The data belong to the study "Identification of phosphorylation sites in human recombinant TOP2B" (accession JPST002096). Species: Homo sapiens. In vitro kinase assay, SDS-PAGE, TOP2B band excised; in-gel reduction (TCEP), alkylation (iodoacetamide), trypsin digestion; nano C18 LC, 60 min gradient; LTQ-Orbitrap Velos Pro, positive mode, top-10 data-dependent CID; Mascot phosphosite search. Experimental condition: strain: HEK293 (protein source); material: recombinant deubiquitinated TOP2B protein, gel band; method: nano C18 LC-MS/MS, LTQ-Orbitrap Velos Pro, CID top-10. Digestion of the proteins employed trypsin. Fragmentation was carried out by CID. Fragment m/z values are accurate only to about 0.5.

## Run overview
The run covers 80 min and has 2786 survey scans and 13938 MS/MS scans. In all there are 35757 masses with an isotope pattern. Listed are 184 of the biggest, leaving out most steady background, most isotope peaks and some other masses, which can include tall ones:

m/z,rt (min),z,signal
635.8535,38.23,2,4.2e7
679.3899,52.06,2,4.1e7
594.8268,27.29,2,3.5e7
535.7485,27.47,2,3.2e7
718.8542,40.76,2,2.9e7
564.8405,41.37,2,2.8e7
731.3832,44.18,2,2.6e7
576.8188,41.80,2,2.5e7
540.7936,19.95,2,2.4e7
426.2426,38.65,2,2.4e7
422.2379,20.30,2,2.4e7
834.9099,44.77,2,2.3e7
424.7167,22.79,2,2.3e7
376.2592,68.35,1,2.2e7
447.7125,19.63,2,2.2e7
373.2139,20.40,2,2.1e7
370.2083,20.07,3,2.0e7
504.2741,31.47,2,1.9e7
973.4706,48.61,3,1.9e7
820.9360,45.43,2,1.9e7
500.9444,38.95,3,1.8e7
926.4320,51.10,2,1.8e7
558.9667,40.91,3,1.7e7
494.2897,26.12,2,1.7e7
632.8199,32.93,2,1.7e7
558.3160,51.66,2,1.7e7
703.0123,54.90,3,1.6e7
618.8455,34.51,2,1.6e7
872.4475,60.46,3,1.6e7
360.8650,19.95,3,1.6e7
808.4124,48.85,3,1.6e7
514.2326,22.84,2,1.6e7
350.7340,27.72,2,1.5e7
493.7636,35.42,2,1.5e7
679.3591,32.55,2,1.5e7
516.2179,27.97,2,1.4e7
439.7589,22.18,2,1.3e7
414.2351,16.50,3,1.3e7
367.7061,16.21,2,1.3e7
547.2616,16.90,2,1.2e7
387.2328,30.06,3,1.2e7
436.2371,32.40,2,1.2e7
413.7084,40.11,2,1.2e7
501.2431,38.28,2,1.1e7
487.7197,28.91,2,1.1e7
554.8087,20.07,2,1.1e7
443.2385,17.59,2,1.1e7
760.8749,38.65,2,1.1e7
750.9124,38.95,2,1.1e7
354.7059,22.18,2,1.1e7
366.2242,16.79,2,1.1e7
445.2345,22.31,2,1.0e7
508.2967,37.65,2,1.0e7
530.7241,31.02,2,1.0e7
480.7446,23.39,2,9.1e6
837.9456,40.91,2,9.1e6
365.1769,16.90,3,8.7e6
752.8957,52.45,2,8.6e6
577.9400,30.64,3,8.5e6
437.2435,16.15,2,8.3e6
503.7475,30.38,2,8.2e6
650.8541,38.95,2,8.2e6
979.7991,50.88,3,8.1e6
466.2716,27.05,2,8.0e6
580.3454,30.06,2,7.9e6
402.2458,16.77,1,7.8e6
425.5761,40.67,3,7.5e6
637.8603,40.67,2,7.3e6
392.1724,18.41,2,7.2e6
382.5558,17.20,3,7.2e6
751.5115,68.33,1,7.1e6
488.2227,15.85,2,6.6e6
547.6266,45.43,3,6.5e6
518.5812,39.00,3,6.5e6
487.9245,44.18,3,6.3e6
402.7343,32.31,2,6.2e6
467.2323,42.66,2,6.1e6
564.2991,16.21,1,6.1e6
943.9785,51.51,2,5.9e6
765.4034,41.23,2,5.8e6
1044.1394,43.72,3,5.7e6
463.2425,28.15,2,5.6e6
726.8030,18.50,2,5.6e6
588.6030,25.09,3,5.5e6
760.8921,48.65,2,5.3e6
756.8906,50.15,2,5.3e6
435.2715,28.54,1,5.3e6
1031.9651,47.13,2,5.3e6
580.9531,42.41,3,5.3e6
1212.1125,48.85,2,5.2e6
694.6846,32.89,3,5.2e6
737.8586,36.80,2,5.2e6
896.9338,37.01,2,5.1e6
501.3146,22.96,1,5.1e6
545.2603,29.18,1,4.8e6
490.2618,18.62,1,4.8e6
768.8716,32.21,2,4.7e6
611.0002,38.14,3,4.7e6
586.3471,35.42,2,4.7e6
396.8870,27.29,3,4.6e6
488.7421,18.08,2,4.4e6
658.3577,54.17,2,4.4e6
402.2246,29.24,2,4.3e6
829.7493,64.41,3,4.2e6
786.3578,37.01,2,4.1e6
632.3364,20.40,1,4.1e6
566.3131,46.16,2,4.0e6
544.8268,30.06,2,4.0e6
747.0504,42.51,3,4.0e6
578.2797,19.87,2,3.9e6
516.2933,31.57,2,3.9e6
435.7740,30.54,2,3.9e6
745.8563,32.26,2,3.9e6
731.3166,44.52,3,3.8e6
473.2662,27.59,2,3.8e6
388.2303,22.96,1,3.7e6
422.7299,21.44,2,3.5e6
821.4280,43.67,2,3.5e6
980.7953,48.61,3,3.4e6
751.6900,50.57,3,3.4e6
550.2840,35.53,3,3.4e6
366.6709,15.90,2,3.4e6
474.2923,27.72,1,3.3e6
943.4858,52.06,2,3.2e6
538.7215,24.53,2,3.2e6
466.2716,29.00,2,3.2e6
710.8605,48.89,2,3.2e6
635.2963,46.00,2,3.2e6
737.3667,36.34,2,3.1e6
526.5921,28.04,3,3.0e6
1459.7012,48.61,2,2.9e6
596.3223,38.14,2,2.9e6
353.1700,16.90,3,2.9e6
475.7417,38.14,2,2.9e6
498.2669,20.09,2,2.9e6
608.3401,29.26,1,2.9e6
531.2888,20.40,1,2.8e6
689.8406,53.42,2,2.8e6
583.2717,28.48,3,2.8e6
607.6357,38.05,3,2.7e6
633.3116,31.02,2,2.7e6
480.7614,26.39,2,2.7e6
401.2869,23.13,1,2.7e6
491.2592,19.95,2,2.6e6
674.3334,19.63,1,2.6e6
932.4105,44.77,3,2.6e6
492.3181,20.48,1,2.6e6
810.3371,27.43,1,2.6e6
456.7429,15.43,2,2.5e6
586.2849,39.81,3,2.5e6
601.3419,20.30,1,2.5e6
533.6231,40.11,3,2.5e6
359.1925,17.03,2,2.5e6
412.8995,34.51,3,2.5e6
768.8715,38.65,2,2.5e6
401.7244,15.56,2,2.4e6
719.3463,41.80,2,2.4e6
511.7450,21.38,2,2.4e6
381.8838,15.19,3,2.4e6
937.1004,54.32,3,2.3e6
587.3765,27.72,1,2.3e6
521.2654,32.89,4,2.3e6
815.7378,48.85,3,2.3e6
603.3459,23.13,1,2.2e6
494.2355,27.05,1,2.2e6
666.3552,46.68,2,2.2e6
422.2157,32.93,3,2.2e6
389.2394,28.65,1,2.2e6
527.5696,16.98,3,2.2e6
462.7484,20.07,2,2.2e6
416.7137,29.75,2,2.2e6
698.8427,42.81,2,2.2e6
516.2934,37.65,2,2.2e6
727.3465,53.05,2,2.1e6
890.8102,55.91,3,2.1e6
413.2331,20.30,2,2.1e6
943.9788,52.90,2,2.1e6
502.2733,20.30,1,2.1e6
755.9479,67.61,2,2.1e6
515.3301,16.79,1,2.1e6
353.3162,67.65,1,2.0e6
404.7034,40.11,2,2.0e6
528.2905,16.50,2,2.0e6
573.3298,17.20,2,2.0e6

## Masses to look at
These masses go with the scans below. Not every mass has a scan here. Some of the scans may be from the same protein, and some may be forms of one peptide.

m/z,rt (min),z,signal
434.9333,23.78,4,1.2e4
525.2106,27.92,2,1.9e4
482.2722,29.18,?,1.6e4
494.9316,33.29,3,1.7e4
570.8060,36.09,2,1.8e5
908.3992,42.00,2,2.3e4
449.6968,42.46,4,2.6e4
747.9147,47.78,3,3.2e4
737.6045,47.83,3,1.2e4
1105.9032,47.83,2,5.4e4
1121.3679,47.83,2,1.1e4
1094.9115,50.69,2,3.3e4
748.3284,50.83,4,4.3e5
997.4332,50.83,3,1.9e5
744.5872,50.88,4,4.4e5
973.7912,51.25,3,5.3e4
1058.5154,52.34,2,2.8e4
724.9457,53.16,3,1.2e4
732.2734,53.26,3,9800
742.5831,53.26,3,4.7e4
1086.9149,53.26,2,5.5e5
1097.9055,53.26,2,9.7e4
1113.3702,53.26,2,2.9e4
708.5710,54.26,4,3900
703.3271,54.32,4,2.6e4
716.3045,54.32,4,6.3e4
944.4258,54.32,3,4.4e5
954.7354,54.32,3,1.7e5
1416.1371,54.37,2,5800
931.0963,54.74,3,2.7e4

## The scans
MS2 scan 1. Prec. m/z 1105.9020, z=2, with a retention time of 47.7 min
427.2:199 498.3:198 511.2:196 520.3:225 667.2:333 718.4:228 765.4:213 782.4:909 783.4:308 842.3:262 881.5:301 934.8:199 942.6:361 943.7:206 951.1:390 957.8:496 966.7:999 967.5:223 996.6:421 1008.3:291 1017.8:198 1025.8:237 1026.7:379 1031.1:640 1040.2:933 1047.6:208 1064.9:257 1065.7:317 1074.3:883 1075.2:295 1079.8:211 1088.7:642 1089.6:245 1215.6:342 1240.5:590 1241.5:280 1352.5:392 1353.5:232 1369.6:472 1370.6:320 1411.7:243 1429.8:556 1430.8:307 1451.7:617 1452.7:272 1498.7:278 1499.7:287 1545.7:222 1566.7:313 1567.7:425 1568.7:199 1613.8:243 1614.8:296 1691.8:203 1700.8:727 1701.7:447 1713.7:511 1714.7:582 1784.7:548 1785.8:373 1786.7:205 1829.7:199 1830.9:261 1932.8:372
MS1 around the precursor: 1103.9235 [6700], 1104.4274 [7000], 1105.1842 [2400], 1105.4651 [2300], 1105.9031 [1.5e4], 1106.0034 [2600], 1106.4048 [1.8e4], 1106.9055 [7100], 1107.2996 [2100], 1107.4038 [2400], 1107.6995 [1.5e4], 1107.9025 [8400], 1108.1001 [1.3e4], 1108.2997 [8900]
Proposed peptide: YFAESDEEEDDVDFAM(ox)FN + a sodium ion in place of a proton (+21.982 Da) (site open)
Reliability: 90%
From: DNA topoisomerase 2-beta (TOP2B, Q02880)
Peak assignments:
y3: 427.2
y4: 498.3
b4: 511.2
y6-NH3: 765.4
y6: 782.4
y6 M+1: 783.4
b7: 842.3
y7: 881.5
y8: 996.6
b10: 1215.6
y10: 1240.5
y10 M+1: 1241.5
y11: 1369.6
y11 M+1: 1370.6
b12-H2O: 1411.7
b12: 1429.8
b12 M+1: 1430.8
y12: 1498.7
y12 M+1: 1499.7
b13: 1566.7
y13: 1613.8
y13 M+1: 1614.8
y14: 1700.8
y14 M+1: 1701.7
b14: 1713.7
b14 M+1: 1714.7
b15: 1784.7
b15 M+1: 1785.8
y15: 1829.7

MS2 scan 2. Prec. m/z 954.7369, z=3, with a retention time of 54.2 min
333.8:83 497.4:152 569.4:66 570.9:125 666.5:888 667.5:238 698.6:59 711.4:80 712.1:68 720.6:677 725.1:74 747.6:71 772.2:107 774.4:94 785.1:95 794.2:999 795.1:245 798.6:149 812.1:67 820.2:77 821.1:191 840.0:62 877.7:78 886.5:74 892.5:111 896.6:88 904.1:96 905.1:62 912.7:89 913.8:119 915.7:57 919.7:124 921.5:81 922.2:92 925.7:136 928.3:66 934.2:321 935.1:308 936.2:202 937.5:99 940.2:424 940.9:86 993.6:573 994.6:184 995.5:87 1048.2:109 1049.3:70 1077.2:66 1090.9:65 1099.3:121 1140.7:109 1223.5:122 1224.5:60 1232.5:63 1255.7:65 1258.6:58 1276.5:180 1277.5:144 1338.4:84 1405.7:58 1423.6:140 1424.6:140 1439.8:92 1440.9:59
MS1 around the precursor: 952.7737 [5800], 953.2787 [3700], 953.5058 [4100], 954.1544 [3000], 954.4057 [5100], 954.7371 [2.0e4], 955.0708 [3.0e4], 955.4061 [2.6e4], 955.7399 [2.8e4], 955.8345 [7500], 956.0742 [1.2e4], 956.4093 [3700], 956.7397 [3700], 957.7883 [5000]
Proposed peptide: TSFDQDSDVDIFPSDFPTEPPSLPR + an iron(III) ion in place of three protons (+52.911 Da) (site open)
Reliability: 40%
From: DNA topoisomerase 2-beta (TOP2B, Q02880), if the peptide is right
Peak assignments:
y6++: 333.8
y9++: 497.4
y5: 569.4
y10++: 570.9
y6: 666.5
y6 M+1: 667.5
y13-H2O++: 711.4
y13++: 720.6
y14-H2O++: 785.1
y14++: 794.2
y8: 896.6
y16++: 934.2
y9: 993.6
y9 M+1: 994.6
b19++: 1099.3
y10: 1140.7
y11: 1255.7
b11-H2O: 1258.6
b11: 1276.5
b11 M+1: 1277.5
b12: 1423.6
b12 M+1: 1424.6
y13: 1439.8
y13 M+1: 1440.9

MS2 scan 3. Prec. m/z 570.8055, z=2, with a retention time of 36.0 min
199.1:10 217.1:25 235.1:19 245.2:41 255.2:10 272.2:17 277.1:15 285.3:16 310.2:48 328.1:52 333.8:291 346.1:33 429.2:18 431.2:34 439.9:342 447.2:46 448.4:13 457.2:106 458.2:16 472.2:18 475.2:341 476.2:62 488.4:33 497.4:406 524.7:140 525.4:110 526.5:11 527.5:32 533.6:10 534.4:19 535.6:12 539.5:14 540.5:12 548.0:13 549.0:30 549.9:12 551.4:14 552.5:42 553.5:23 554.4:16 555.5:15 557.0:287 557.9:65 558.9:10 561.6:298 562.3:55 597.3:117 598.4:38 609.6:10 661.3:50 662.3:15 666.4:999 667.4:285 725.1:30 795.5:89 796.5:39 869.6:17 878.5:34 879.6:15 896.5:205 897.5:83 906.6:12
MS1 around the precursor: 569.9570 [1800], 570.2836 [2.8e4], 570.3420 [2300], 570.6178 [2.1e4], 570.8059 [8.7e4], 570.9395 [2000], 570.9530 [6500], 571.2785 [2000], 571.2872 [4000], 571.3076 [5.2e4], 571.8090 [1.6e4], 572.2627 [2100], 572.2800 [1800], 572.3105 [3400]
Proposed peptide: FPTEPPSLPR
Reliability: 99%
From: DNA topoisomerase 2-beta (TOP2B, Q02880)
Peak assignments:
a2: 217.1
b2: 245.2
b3-H2O: 328.1
y6++: 333.8
b3: 346.1
y8-H2O++: 439.9
a4: 447.2
b4-H2O: 457.2
b4-H2O M+1: 458.2
b4: 475.2
b4 M+1: 476.2
y9-H2O++: 488.4
y9++: 497.4
y6: 666.4
y6 M+1: 667.4
y7: 795.5
y7 M+1: 796.5
y8-H2O: 878.5
y8-H2O M+1: 879.6
y8: 896.5
y8 M+1: 897.5

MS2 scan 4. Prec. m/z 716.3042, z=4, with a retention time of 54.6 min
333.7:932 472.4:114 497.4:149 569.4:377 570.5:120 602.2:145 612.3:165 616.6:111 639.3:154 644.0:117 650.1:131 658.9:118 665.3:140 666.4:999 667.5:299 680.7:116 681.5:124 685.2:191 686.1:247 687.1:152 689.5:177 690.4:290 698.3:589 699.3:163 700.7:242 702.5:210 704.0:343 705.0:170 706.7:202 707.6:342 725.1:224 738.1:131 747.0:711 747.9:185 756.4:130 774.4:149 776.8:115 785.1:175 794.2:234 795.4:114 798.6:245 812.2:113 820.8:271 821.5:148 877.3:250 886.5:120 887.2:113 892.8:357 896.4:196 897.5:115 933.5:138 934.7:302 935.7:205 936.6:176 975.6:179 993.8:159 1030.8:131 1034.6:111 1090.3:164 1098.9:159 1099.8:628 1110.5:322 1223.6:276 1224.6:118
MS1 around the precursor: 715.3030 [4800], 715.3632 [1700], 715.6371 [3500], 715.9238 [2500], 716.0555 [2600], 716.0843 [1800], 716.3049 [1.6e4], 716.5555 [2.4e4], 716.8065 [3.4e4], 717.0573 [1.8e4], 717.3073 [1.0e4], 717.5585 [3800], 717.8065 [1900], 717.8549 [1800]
Relative to scan 3, the neutral mass is about 1721.59 Da heavier. Shared peaks include scan 3's y6, y6++ and y9++.
Proposed peptide: TSFDQDSDVDIFPSDFPTEPPSLPR and an iron(III) ion in place of three protons (+52.911 Da), position not fixed by the fragments
Reliability: 90%
From: DNA topoisomerase 2-beta (TOP2B, Q02880)
Peak assignments:
y6++: 333.7
y4: 472.4
y9++: 497.4
y5: 569.4
y5 M+1: 570.5
y6: 666.4
y6 M+1: 667.5
b12++: 686.1
y12++: 698.3
y13++: 747.0
b8: 896.4
b8 M+1: 897.5
y16++: 934.7
b18++: 1034.6
b19++: 1098.9
b10: 1110.5
b11: 1223.6
b11 M+1: 1224.6

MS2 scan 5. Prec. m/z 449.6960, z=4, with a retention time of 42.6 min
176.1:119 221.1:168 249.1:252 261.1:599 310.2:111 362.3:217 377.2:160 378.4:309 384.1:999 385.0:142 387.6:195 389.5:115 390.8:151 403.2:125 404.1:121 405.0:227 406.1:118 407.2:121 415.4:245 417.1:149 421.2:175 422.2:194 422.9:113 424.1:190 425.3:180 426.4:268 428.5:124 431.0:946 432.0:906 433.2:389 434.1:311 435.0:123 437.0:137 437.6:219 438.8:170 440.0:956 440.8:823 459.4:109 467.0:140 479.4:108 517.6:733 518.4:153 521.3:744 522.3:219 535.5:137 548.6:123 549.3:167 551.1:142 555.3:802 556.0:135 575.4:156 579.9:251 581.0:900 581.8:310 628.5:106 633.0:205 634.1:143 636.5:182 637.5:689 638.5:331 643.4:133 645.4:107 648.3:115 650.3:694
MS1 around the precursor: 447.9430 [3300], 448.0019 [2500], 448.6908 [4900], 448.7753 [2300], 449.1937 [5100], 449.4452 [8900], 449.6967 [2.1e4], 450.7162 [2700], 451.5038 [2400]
Proposed peptide: no peptide assigned

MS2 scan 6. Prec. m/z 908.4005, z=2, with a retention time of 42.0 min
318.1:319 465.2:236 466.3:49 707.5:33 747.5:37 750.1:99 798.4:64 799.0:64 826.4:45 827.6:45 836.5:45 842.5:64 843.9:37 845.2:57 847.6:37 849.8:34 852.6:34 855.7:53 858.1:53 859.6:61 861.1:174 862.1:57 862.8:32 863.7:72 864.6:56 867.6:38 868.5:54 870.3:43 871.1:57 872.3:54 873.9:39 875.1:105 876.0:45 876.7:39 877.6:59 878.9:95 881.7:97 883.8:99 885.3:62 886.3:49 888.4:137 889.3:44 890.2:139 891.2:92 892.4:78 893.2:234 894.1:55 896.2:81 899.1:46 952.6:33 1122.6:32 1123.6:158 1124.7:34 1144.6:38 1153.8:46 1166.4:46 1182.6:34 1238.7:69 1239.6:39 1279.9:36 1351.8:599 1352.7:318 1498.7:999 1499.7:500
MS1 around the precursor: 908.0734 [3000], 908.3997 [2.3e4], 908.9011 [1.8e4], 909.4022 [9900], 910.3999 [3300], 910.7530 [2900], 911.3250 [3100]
Proposed peptide: KTSFDQDSDVDIFPSD
Reliability: 99%
From: DNA topoisomerase 2-beta (TOP2B, Q02880)
Peak assignments:
y3: 318.1
y4: 465.2
y4 M+1: 466.3
b6: 707.5
b13++: 750.1
b10: 1123.6
b10 M+1: 1124.7
b11: 1238.7
b11 M+1: 1239.6
b12: 1351.8
y12: 1352.7
b13: 1498.7
y13: 1499.7

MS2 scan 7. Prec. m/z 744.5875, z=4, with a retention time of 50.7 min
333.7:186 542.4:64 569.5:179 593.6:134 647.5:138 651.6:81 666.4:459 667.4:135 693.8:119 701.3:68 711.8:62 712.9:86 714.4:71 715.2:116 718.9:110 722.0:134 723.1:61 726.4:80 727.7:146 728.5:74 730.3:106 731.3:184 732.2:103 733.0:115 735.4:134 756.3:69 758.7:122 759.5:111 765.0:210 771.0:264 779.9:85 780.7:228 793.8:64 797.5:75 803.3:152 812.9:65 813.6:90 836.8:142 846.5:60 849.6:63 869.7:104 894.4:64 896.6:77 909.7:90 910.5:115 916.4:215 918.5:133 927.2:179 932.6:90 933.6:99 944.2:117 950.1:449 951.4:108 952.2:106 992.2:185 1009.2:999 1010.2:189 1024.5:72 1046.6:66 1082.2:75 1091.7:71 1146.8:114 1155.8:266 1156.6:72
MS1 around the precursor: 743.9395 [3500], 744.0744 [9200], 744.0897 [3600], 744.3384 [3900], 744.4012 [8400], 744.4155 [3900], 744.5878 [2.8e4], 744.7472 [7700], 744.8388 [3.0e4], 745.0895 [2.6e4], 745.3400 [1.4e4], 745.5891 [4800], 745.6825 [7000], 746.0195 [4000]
Proposed peptide: KTSFDQDSDVDIFPSDFPTEPPSLPR plus a calcium ion in place of two protons (+37.947 Da), site not determined
Reliability: 40%
From: DNA topoisomerase 2-beta (TOP2B, Q02880), if the peptide is right
Peak assignments:
y6++: 333.7
y5: 569.5
y11++: 647.5
y6: 666.4
y6 M+1: 667.4
y14++: 812.9
y15++: 869.7
y8: 896.6
y16++: 927.2
b17++: 992.2
b9: 1024.5
b20++: 1155.8

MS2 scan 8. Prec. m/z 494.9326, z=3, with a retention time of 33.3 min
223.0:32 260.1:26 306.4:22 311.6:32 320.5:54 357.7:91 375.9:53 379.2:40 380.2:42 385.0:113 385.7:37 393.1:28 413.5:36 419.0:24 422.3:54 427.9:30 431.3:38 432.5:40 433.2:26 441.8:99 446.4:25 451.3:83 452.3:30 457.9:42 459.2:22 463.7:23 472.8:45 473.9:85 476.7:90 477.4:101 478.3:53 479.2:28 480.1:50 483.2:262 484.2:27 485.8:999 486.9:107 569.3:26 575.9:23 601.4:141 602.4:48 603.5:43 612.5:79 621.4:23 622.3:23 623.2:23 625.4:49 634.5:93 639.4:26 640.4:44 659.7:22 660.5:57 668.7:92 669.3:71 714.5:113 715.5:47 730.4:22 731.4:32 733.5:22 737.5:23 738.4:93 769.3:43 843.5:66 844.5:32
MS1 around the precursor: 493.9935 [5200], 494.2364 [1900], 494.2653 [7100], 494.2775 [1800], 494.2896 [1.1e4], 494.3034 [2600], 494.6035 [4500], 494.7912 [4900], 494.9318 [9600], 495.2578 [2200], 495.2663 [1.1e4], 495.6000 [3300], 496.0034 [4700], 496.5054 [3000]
Proposed peptide: unidentified

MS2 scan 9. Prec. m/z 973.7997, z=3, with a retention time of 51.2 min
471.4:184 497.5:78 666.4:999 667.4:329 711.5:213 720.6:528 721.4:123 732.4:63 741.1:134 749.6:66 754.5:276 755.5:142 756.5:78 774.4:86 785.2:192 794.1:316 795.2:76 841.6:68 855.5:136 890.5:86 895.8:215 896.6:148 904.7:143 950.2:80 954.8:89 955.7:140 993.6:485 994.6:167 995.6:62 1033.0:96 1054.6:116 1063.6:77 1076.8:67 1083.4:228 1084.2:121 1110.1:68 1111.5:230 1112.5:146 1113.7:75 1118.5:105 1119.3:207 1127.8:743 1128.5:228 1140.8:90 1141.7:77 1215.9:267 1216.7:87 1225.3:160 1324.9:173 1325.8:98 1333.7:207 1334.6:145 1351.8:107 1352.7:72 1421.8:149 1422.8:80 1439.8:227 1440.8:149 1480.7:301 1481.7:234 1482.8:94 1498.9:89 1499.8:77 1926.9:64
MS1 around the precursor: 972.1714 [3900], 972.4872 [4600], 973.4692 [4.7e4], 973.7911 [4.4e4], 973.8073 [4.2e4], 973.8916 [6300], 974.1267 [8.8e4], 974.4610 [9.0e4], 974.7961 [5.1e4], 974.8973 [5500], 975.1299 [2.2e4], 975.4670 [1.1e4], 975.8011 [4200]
Proposed peptide: no confident match

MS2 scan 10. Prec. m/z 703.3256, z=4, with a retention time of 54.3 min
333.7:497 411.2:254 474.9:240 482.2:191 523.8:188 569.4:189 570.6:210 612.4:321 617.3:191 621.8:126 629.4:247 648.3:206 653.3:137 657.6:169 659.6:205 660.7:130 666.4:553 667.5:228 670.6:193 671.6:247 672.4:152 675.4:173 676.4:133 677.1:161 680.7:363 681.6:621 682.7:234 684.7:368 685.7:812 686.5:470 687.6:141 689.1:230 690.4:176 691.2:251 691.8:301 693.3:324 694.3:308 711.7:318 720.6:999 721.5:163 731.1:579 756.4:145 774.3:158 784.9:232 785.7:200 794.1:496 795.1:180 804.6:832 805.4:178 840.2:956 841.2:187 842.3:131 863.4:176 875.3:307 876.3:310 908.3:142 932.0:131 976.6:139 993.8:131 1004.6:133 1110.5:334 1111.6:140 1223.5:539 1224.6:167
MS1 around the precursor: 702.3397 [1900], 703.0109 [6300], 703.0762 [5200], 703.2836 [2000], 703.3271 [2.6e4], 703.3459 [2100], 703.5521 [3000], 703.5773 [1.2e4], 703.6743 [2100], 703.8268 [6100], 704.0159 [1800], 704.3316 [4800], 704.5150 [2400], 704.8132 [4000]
Proposed peptide: TSFDQDSDVDIFPSDFPTEPPSLPR as its M+1 isotope
Reliability: 90%
From: DNA topoisomerase 2-beta (TOP2B, Q02880)
Peak assignments:
y6++: 333.7
y5: 569.4
y6-H2O: 648.3
y6: 666.4
y6 M+1: 667.5
b12++: 685.7
y13++: 720.6
y14++: 794.1
y16++: 908.3
y9: 993.8
b10: 1110.5
b10 M+1: 1111.6
b11: 1223.5
b11 M+1: 1224.6

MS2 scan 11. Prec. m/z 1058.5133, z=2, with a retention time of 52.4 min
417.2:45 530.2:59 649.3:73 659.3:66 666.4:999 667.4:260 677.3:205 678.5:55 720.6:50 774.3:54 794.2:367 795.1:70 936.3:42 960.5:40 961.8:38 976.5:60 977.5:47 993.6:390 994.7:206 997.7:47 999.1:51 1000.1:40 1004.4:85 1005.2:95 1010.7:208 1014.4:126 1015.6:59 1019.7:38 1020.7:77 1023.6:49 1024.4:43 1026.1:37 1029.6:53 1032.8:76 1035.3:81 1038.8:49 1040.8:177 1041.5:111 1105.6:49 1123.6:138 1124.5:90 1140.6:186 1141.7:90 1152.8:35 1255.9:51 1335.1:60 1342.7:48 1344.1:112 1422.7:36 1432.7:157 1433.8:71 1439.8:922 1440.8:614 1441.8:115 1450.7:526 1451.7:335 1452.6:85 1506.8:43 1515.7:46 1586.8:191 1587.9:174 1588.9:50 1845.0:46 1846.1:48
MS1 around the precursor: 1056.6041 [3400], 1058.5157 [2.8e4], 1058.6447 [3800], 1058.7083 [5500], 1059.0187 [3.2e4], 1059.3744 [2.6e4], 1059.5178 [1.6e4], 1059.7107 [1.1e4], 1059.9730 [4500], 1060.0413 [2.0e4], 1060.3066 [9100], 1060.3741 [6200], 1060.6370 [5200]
Proposed peptide: SDVDIFPSDFPTEPPSLPR
Reliability: 99%
From: DNA topoisomerase 2-beta (TOP2B, Q02880)
Peak assignments:
b4: 417.2
b5: 530.2
b6-H2O: 659.3
y6: 666.4
y6 M+1: 667.4
b6: 677.3
b6 M+1: 678.5
y13++: 720.6
b7: 774.3
y14++: 794.2
b9: 976.5
b9 M+1: 977.5
y9: 993.6
y9 M+1: 994.7
b10-H2O: 1105.6
b10 or y10-NH3: 1123.6
y10: 1140.6
y10 M+1: 1141.7
y12: 1342.7
b13-H2O: 1432.7
b13-H2O M+1: 1433.8
y13: 1439.8
y13 M+1: 1440.8
b13: 1450.7
b13 M+1: 1451.7
y14: 1586.8
y14 M+1: 1587.9
b17: 1845.0
b17 M+1: 1846.1

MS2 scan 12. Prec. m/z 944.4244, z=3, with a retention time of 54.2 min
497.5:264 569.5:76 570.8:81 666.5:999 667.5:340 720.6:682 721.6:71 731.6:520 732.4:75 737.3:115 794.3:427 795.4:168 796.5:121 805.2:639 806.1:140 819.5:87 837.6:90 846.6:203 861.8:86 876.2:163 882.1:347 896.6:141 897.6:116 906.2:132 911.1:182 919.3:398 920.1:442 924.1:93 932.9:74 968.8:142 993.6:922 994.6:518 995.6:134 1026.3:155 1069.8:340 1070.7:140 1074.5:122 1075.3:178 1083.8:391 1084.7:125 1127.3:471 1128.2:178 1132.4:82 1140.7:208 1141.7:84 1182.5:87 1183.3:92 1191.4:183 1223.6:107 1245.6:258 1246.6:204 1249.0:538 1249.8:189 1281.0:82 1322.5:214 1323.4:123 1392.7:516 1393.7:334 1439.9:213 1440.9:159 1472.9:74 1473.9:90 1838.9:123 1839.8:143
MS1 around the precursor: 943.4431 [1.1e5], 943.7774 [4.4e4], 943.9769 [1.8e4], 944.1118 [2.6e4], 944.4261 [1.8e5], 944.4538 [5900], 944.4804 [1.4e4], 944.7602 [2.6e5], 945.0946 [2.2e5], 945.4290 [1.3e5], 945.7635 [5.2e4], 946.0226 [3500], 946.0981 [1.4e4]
Relative to scan 4, the neutral mass is about 30.94 Da lighter. Recurring here: scan 4's y5, y6 and y9++. Shifted by that mass, divided by the ion's charge: scan 4's b19++ to 1083.8, y16++ to 919.3.
Proposed peptide: TSFDQDSDVDIFPSDFPTEPPSLPR with a sodium ion in place of a proton (+21.982 Da) (unlocalised)
Reliability: 90%
From: DNA topoisomerase 2-beta (TOP2B, Q02880)
Peak assignments:
y9++: 497.5
y5: 569.5
y6: 666.5
y6 M+1: 667.5
y13++: 720.6
y14++: 794.3
b15-H2O++: 837.6
b15++: 846.6
y8: 896.6
b16-H2O++: 911.1
y16++: 919.3
b16++: 920.1
y17++ or b17++: 968.8
y9: 993.6
y9 M+1: 994.6
y18++: 1026.3
y19++: 1069.8
b19-H2O++: 1074.5
b19++: 1083.8
y20++: 1127.3
b10: 1132.4
y10: 1140.7
y10 M+1: 1141.7
y21++: 1191.4
b11: 1245.6
b11 M+1: 1246.6
y22++: 1249.0
b23++: 1281.0
y23++: 1322.5
b12: 1392.7
b12 M+1: 1393.7
y13: 1439.9
y13 M+1: 1440.9
b16: 1838.9
b16 M+1: 1839.8

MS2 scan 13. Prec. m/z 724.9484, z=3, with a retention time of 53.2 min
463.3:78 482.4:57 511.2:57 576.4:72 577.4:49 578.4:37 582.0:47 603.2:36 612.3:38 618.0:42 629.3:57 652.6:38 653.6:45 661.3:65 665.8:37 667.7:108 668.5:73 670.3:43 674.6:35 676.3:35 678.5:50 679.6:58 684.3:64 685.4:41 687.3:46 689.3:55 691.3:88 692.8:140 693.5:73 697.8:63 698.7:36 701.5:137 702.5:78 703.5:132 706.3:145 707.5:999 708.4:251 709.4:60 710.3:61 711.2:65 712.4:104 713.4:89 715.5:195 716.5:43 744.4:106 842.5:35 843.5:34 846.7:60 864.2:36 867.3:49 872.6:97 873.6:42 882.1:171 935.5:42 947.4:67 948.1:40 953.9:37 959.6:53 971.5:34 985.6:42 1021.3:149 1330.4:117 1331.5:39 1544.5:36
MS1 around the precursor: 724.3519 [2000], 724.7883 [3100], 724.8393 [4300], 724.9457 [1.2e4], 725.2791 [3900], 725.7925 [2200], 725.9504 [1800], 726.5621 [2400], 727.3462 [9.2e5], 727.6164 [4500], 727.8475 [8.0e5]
Relative to scan 1, this peptide measures about 37.97 Da lighter. Recurring here: that scan's b4 and b7. Shifted by that mass: scan 1's y6 to 744.4.
Proposed peptide: YFAESDEEEDDVDFAMFN
Reliability: 90%
From: DNA topoisomerase 2-beta (TOP2B, Q02880)
Peak assignments:
y4: 482.4
b4: 511.2
y5-NH3: 612.3
y5: 629.3
b11++: 665.8
b12-H2O++: 706.3
b12++: 715.5
y6: 744.4
b7: 842.5
b15++: 882.1
b16++: 947.4
b8: 971.5
b17++: 1021.3
b11: 1330.4
b13: 1544.5

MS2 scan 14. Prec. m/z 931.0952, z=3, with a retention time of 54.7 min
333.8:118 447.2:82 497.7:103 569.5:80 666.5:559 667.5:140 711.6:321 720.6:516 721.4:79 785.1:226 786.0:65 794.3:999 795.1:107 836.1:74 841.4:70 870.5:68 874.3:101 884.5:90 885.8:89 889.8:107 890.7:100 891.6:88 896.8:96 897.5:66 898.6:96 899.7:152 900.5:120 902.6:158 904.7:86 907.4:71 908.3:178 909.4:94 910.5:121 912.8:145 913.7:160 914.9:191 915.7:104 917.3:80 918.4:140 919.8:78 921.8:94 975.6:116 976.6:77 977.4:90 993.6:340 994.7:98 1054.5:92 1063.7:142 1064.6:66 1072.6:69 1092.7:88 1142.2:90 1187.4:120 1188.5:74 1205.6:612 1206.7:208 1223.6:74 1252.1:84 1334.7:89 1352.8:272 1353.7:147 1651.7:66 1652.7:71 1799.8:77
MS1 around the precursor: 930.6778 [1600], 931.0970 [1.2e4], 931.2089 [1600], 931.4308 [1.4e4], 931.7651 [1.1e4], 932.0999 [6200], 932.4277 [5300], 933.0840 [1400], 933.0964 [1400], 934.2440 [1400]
Proposed peptide: T(-h2o)SFDQDSDVDIFPSDFPTEPPSLPR
Reliability: 10%
Other candidates: TSFD(-h2o)QDSDVDIFPSDFPTEPPSLPR (prob. 5%); TSFDQD(-h2o)SDVDIFPSDFPTEPPSLPR (prob. 5%); TSFDQDSD(-h2o)VDIFPSDFPTEPPSLPR (prob. 5%)
From: DNA topoisomerase 2-beta (TOP2B, Q02880), if the peptide is right
Peak assignments for the first candidate:
y6++: 333.8
y5: 569.5
y6: 666.5
y6 M+1: 667.5
y13-H2O++: 711.6
y13++: 720.6
y14-H2O++: 785.1
y14++: 794.3
y15-H2O++: 841.4
y8: 896.8
y16++: 908.3
y9-H2O: 975.6
b9: 977.4
y9: 993.6
y9 M+1: 994.7
b19-H2O++: 1054.5
b19++: 1063.7
b10: 1092.7
b11-H2O: 1187.4
b11: 1205.6
b11 M+1: 1206.7
b12-H2O: 1334.7
b12: 1352.8
b12 M+1: 1353.7
b15: 1651.7
b15 M+1: 1652.7

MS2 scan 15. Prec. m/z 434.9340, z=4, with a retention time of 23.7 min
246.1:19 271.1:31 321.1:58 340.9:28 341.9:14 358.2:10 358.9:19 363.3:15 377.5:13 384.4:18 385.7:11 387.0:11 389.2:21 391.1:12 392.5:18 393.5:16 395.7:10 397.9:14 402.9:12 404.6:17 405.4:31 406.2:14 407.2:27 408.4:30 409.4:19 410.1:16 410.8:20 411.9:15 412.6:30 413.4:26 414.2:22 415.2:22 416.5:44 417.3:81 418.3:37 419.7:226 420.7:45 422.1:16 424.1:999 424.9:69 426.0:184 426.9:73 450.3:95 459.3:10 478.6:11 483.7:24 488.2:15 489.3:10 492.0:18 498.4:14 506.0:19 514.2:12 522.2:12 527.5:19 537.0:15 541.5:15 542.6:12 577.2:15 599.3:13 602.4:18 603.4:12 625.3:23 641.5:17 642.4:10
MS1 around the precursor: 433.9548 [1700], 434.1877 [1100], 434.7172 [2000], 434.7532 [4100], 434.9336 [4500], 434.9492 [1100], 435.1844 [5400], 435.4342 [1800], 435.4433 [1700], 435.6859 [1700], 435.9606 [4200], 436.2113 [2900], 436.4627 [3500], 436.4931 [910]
Proposed peptide: not identified

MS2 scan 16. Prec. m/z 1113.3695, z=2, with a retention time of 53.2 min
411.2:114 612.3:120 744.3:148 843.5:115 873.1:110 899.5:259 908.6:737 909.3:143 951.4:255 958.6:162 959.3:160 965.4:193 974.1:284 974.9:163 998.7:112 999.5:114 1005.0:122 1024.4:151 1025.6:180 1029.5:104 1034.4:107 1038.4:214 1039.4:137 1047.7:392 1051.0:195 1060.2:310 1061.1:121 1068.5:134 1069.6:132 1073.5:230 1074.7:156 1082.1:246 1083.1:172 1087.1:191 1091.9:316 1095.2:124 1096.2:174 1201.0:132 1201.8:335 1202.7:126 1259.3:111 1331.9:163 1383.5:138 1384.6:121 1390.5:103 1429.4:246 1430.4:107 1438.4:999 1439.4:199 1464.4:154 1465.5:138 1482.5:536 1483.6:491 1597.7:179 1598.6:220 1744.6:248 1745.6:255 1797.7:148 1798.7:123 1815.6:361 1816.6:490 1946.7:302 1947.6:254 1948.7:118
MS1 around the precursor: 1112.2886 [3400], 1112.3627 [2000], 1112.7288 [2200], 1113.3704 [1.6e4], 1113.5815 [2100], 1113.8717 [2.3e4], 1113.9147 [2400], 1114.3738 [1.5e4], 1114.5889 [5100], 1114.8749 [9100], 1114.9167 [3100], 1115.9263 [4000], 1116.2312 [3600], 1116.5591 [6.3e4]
Compared with scan 13, this peptide measures about 52.90 Da heavier. The peaks in common include that scan's y6. Shifted by that mass: that scan's b8 to 1024.4, b11 to 1383.5, b13 to 1597.7.
Proposed peptide: YFAESDEEEDDVDFAMFN, carrying an iron(III) ion in place of three protons (+52.911 Da) at an undetermined site
Reliability: 90%
From: DNA topoisomerase 2-beta (TOP2B, Q02880)
Peak assignments:
y3: 411.2
y5-NH3: 612.3
y6: 744.3
y7: 843.5
y8: 958.6
b8: 1024.4
y9: 1073.5
b11: 1383.5
b11 M+1: 1384.6
b12-H2O: 1464.4
b12-H2O M+1: 1465.5
b12: 1482.5
b12 M+1: 1483.6
b13: 1597.7
b13 M+1: 1598.6
b14: 1744.6
b14 M+1: 1745.6
b15-H2O: 1797.7
b15-H2O M+1: 1798.7
b15: 1815.6
b15 M+1: 1816.6
b16: 1946.7
b16 M+1: 1947.6

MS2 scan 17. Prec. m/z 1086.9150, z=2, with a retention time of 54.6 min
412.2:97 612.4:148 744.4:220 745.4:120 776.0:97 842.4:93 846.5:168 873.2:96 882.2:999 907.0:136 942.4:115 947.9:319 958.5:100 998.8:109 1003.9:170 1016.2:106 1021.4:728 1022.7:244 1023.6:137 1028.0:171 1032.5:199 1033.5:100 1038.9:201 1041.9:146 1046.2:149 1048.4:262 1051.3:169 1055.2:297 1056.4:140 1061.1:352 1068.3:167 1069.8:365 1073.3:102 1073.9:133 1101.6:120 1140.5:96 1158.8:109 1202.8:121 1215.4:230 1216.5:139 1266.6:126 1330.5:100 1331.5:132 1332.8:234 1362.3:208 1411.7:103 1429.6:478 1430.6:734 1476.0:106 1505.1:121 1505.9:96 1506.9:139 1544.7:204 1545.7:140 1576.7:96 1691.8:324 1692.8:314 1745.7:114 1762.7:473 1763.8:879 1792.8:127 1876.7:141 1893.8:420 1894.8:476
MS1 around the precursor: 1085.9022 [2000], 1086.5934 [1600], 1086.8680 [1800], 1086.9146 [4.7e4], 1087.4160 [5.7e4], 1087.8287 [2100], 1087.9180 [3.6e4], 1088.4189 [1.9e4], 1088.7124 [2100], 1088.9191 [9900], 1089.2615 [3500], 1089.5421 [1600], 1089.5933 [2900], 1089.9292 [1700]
Same neutral mass as scan 13, in a different charge state. The peaks in common include that scan's b7, b11, b13 and y6.
Proposed peptide: YFAESDEEEDDVDFAMFN
Reliability: 99%
From: DNA topoisomerase 2-beta (TOP2B, Q02880)
Peak assignments:
y5-NH3: 612.4
y6: 744.4
y6 M+1: 745.4
b7: 842.4
y8: 958.5
b10: 1215.4
b10 M+1: 1216.5
b11: 1330.5
y11: 1331.5
b12: 1429.6
b13: 1544.7
b13 M+1: 1545.7
b14: 1691.8
b14 M+1: 1692.8
b15: 1762.7
b16: 1893.8
b16 M+1: 1894.8

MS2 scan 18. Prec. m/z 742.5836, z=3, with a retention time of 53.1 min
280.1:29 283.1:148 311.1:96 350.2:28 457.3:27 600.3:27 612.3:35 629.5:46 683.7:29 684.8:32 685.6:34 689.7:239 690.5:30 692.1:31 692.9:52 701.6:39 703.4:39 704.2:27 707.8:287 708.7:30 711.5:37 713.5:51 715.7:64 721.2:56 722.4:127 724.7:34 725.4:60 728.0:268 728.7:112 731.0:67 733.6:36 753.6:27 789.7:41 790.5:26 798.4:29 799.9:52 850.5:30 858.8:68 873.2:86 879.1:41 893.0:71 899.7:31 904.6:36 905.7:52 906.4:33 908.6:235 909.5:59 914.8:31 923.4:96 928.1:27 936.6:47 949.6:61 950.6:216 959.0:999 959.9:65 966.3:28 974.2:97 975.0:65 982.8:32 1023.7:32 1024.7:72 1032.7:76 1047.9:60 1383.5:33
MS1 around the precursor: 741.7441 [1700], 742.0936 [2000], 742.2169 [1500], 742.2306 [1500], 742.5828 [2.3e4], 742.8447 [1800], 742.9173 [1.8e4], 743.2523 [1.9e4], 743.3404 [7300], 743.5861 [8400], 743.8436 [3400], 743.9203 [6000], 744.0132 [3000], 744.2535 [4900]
Proposed peptide: YFAESDEEEDDVDFAMFN and an iron(III) ion in place of three protons (+52.911 Da), position not fixed by the fragments
Reliability: 40%
From: DNA topoisomerase 2-beta (TOP2B, Q02880), if the peptide is right
Peak assignments:
y2: 280.1
a2: 283.1
b2: 311.1
b6: 713.5
b14++: 873.2
b15++: 908.6
b16++: 974.2
b11: 1383.5

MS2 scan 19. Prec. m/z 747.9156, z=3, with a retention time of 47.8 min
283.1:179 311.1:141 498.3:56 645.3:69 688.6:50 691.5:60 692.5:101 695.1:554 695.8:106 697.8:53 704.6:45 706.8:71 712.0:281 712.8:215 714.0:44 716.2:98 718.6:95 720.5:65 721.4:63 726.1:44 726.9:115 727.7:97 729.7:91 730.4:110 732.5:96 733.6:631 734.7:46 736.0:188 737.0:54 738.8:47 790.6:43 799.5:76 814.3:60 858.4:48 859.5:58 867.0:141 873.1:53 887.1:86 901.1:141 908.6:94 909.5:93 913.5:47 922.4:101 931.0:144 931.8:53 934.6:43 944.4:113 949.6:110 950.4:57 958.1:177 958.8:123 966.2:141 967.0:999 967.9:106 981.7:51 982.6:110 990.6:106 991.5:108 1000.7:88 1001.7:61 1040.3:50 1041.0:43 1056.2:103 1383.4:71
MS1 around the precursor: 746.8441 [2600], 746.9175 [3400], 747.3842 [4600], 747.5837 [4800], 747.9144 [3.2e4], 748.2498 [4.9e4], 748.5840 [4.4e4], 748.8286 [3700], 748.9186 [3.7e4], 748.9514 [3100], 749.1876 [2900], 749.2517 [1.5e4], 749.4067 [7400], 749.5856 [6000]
Proposed peptide: YFAESDEEEDDVDFAM(ox)FN, carrying an iron(III) ion in place of three protons (+52.911 Da) at an undetermined site
Reliability: 40%
From: DNA topoisomerase 2-beta (TOP2B, Q02880), if the peptide is right
Peak assignments:
a2: 283.1
b2: 311.1
y4: 498.3
y5: 645.3
b11++: 692.5
b6-H2O: 695.1
b13++: 799.5
y7: 859.5
b14++: 873.1
b15++: 908.6
b11: 1383.4

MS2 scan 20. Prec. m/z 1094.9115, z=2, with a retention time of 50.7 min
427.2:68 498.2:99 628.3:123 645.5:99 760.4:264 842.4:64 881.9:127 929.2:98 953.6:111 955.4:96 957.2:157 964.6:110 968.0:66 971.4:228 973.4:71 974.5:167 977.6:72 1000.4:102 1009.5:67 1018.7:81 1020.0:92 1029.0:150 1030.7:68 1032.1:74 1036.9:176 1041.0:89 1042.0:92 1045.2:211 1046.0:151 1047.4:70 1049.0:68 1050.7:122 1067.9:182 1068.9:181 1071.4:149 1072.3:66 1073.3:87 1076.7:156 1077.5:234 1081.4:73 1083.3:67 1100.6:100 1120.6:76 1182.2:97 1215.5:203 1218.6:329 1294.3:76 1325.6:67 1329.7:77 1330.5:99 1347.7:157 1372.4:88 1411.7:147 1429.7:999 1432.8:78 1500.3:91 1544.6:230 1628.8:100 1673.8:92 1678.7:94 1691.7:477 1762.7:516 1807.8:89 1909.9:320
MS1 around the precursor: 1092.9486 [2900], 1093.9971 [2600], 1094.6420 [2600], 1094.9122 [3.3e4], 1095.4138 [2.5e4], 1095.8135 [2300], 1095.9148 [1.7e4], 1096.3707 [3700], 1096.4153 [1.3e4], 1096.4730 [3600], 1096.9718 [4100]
Compared with scan 13, this peptide measures about 15.99 Da heavier. Recurring here: scan 13's b8, b11 and b13. Moved by the same mass: that scan's y4 to 498.2, y5 to 645.5, y6 to 760.4.
Proposed peptide: YFAESDEEEDDVDFAM(ox)FN
Reliability: 99%
From: DNA topoisomerase 2-beta (TOP2B, Q02880)
Peak assignments:
y3: 427.2
y4: 498.2
y5-NH3: 628.3
y5: 645.5
y6: 760.4
b8: 971.4
y8: 974.5
y9-H2O: 1071.4
y9-H2O M+1: 1072.3
b9: 1100.6
b10: 1215.5
y10: 1218.6
b11: 1330.5
y11: 1347.7
b12-H2O: 1411.7
b12: 1429.7
b13: 1544.6
y14: 1678.7
b14: 1691.7
b15: 1762.7
y15: 1807.8
b16: 1909.9

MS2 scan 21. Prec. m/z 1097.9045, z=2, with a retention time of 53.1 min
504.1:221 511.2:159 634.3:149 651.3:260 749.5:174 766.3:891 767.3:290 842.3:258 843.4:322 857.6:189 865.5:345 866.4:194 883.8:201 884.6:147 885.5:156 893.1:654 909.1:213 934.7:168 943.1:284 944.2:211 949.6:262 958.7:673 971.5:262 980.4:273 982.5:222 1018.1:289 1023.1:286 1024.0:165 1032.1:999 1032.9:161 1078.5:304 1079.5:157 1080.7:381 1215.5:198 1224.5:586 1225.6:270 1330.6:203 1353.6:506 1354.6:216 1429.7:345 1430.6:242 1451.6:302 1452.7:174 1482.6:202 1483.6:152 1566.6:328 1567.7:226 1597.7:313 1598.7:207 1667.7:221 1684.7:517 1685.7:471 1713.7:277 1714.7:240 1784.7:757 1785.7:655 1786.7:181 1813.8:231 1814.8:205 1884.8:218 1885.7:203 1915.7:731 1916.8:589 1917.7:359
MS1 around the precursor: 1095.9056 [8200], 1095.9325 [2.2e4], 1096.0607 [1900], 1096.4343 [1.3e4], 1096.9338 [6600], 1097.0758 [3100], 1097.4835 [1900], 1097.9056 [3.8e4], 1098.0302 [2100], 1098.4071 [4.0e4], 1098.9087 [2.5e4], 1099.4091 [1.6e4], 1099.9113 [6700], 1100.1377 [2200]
Against scan 1, this peptide measures about 15.99 Da lighter. Recurring here: that scan's b4, b7, b10, b12, b13, b14 and b15. Shifted by that mass: that scan's y6 to 766.3, y7 to 865.5, y8 to 980.4, y10 to 1224.5, y11 to 1353.6.
Proposed peptide: YFAESDEEEDDVDFAMFN with a sodium ion in place of a proton (+21.982 Da) (unlocalised)
Reliability: 90%
From: DNA topoisomerase 2-beta (TOP2B, Q02880)
Peak assignments:
b4: 511.2
y6: 766.3
y6 M+1: 767.3
b7: 842.3
y7: 865.5
y7 M+1: 866.4
b8: 971.5
y8: 980.4
y9-NH3: 1078.5
y9-NH3 M+1: 1079.5
b10: 1215.5
y10: 1224.5
y10 M+1: 1225.6
b11: 1330.6
y11: 1353.6
y11 M+1: 1354.6
b12: 1429.7
b12 M+1: 1430.6
y12: 1482.6
y12 M+1: 1483.6
b13: 1566.6
b13 M+1: 1567.7
y13: 1597.7
y13 M+1: 1598.7
y14-NH3: 1667.7
y14: 1684.7
y14 M+1: 1685.7
b14: 1713.7
b14 M+1: 1714.7
b15: 1784.7
b15 M+1: 1785.7
y15: 1813.8
y15 M+1: 1814.8
y16: 1884.8
y16 M+1: 1885.7
b16: 1915.7
b16 M+1: 1916.8

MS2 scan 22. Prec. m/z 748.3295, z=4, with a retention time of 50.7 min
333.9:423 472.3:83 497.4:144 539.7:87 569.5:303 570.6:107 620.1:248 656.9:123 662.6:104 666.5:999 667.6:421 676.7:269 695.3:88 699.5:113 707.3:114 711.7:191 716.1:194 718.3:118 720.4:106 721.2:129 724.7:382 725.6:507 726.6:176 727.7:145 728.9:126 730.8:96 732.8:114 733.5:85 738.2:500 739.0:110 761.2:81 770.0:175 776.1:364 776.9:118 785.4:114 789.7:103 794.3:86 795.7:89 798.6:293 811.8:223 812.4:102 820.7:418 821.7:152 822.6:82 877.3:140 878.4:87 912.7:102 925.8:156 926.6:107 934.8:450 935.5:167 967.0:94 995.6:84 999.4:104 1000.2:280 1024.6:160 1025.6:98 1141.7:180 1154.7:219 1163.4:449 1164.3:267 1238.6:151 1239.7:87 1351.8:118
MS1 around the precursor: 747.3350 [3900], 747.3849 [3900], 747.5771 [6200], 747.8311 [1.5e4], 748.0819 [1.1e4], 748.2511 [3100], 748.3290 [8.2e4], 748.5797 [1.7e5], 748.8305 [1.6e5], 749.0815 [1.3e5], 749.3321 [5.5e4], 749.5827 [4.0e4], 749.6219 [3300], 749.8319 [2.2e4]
Relative to scan 4, the neutral mass is about 128.10 Da heavier. Recurring here: that scan's y4, y5, y6, y6++, y9++ and y16++. Moved by the same mass: scan 4's b8 to 1024.6 (b9 here), b10 to 1238.6 (b11 here).
Proposed peptide: KTSFDQDSDVDIFPSDFPTEPPSLPR with an iron(III) ion in place of three protons (+52.911 Da); the site is not settled
Reliability: 90%
From: DNA topoisomerase 2-beta (TOP2B, Q02880)
Peak assignments:
y6++: 333.9
y4: 472.3
y9++: 497.4
y5: 569.5
y5 M+1: 570.6
b11++: 620.1
y6: 666.5
y6 M+1: 667.6
b12++: 676.7
b6: 707.3
y13-H2O++: 738.2
b14-H2O++: 789.7
y7: 795.7
b14++: 798.6
y14++: 820.7
y15++: 877.3
y16++: 934.8
b17++: 999.4
b9: 1024.6
b9 M+1: 1025.6
b20++: 1163.4
b11: 1238.6
b11 M+1: 1239.7

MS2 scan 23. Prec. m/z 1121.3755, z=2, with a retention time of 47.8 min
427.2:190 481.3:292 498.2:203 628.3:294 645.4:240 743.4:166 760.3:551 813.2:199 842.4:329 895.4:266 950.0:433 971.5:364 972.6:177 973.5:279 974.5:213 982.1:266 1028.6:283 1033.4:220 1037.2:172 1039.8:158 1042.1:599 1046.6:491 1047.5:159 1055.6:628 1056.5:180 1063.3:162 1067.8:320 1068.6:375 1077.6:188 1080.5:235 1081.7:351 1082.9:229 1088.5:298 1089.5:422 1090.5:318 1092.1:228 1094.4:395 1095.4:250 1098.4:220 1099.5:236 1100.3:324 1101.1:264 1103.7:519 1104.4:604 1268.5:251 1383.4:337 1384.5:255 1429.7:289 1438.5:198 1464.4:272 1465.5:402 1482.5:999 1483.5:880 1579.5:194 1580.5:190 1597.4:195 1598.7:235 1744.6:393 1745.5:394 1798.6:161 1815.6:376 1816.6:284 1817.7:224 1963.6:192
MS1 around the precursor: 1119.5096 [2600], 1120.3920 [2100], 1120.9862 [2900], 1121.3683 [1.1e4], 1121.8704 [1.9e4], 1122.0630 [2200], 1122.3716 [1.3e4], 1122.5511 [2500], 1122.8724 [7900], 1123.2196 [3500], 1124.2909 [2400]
Proposed peptide: YFAESDEEEDDVDFAM(ox)FN + an iron(III) ion in place of three protons (+52.911 Da) (site open)
Reliability: 40%
From: DNA topoisomerase 2-beta (TOP2B, Q02880), if the peptide is right
Peak assignments:
y3: 427.2
y4-NH3: 481.3
y4: 498.2
y5-NH3: 628.3
y5: 645.4
y6-NH3: 743.4
y6: 760.3
y7-NH3: 842.4
b7: 895.4
y9: 1089.5
y9 M+1: 1090.5
b10: 1268.5
b11: 1383.4
b11 M+1: 1384.5
b12-H2O: 1464.4
b12: 1482.5
b12 M+1: 1483.5
b13-H2O: 1579.5
b13-H2O M+1: 1580.5
b13: 1597.4
b14: 1744.6
b14 M+1: 1745.5
b15: 1815.6
b15 M+1: 1816.6

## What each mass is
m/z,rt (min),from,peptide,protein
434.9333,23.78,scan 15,unassigned,-
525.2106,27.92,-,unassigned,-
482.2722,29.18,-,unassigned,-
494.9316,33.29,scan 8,unassigned,-
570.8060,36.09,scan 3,FPTEPPSLPR,TOP2B
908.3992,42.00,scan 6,KTSFDQDSDVDIFPSD,TOP2B
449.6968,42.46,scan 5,unassigned,-
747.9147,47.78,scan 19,YFAESDEEEDDVDFAM(ox)FN with an iron(III) ion in place of three protons (+52.911 Da); the site is not settled (only a guess),"TOP2B, if the peptide is right"
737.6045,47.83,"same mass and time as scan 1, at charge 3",YFAESDEEEDDVDFAM(ox)FN with a sodium ion in place of a proton (+21.982 Da); the site is not settled,TOP2B
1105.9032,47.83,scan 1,"YFAESDEEEDDVDFAM(ox)FN plus a sodium ion in place of a proton (+21.982 Da), site not determined",TOP2B
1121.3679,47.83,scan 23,"YFAESDEEEDDVDFAM(ox)FN, carrying an iron(III) ion in place of three protons (+52.911 Da) at an undetermined site (only a guess)","TOP2B, if the peptide is right"
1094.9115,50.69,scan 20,YFAESDEEEDDVDFAM(ox)FN,TOP2B
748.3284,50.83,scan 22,"KTSFDQDSDVDIFPSDFPTEPPSLPR plus an iron(III) ion in place of three protons (+52.911 Da), site not determined",TOP2B
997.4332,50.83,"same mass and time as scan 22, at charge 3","KTSFDQDSDVDIFPSDFPTEPPSLPR plus an iron(III) ion in place of three protons (+52.911 Da), site not determined",TOP2B
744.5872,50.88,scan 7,"KTSFDQDSDVDIFPSDFPTEPPSLPR plus a calcium ion in place of two protons (+37.947 Da), site not determined (only a guess)","TOP2B, if the peptide is right"
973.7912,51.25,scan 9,unassigned,-
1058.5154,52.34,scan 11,SDVDIFPSDFPTEPPSLPR,TOP2B
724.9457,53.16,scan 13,YFAESDEEEDDVDFAMFN,TOP2B
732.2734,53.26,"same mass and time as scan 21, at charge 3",YFAESDEEEDDVDFAMFN with a sodium ion in place of a proton (+21.982 Da) (unlocalised),TOP2B
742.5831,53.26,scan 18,"YFAESDEEEDDVDFAMFN and an iron(III) ion in place of three protons (+52.911 Da), position not fixed by the fragments (only a guess)","TOP2B, if the peptide is right"
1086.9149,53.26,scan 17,YFAESDEEEDDVDFAMFN,TOP2B
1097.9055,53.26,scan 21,"YFAESDEEEDDVDFAMFN plus a sodium ion in place of a proton (+21.982 Da), site not determined",TOP2B
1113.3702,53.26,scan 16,"YFAESDEEEDDVDFAMFN, carrying an iron(III) ion in place of three protons (+52.911 Da) at an undetermined site",TOP2B
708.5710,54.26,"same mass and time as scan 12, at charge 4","TSFDQDSDVDIFPSDFPTEPPSLPR and a sodium ion in place of a proton (+21.982 Da), position not fixed by the fragments",TOP2B
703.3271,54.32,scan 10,TSFDQDSDVDIFPSDFPTEPPSLPR as its M+1 isotope,TOP2B
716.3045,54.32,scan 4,TSFDQDSDVDIFPSDFPTEPPSLPR with an iron(III) ion in place of three protons (+52.911 Da) (unlocalised),TOP2B
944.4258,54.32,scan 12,TSFDQDSDVDIFPSDFPTEPPSLPR with a sodium ion in place of a proton (+21.982 Da); the site is not settled,TOP2B
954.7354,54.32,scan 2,TSFDQDSDVDIFPSDFPTEPPSLPR with an iron(III) ion in place of three protons (+52.911 Da); the site is not settled (only a guess),"TOP2B, if the peptide is right"
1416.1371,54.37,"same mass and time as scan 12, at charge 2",TSFDQDSDVDIFPSDFPTEPPSLPR with a sodium ion in place of a proton (+21.982 Da); the site is not settled,TOP2B
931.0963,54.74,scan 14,T(-h2o)SFDQDSDVDIFPSDFPTEPPSLPR (only a guess),"TOP2B, if the peptide is right"

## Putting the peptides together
- Scans 1, 3, 4, 6, 10, 11, 12, 13, 16, 17, 20, 21 and 22: 6 peptides of DNA topoisomerase 2-beta (TOP2B, Q02880). These scans cover residues 1574-1599 and 1609-1626 of its 1626 residues. Scans 2, 7, 14, 18, 19 and 23 may belong here too.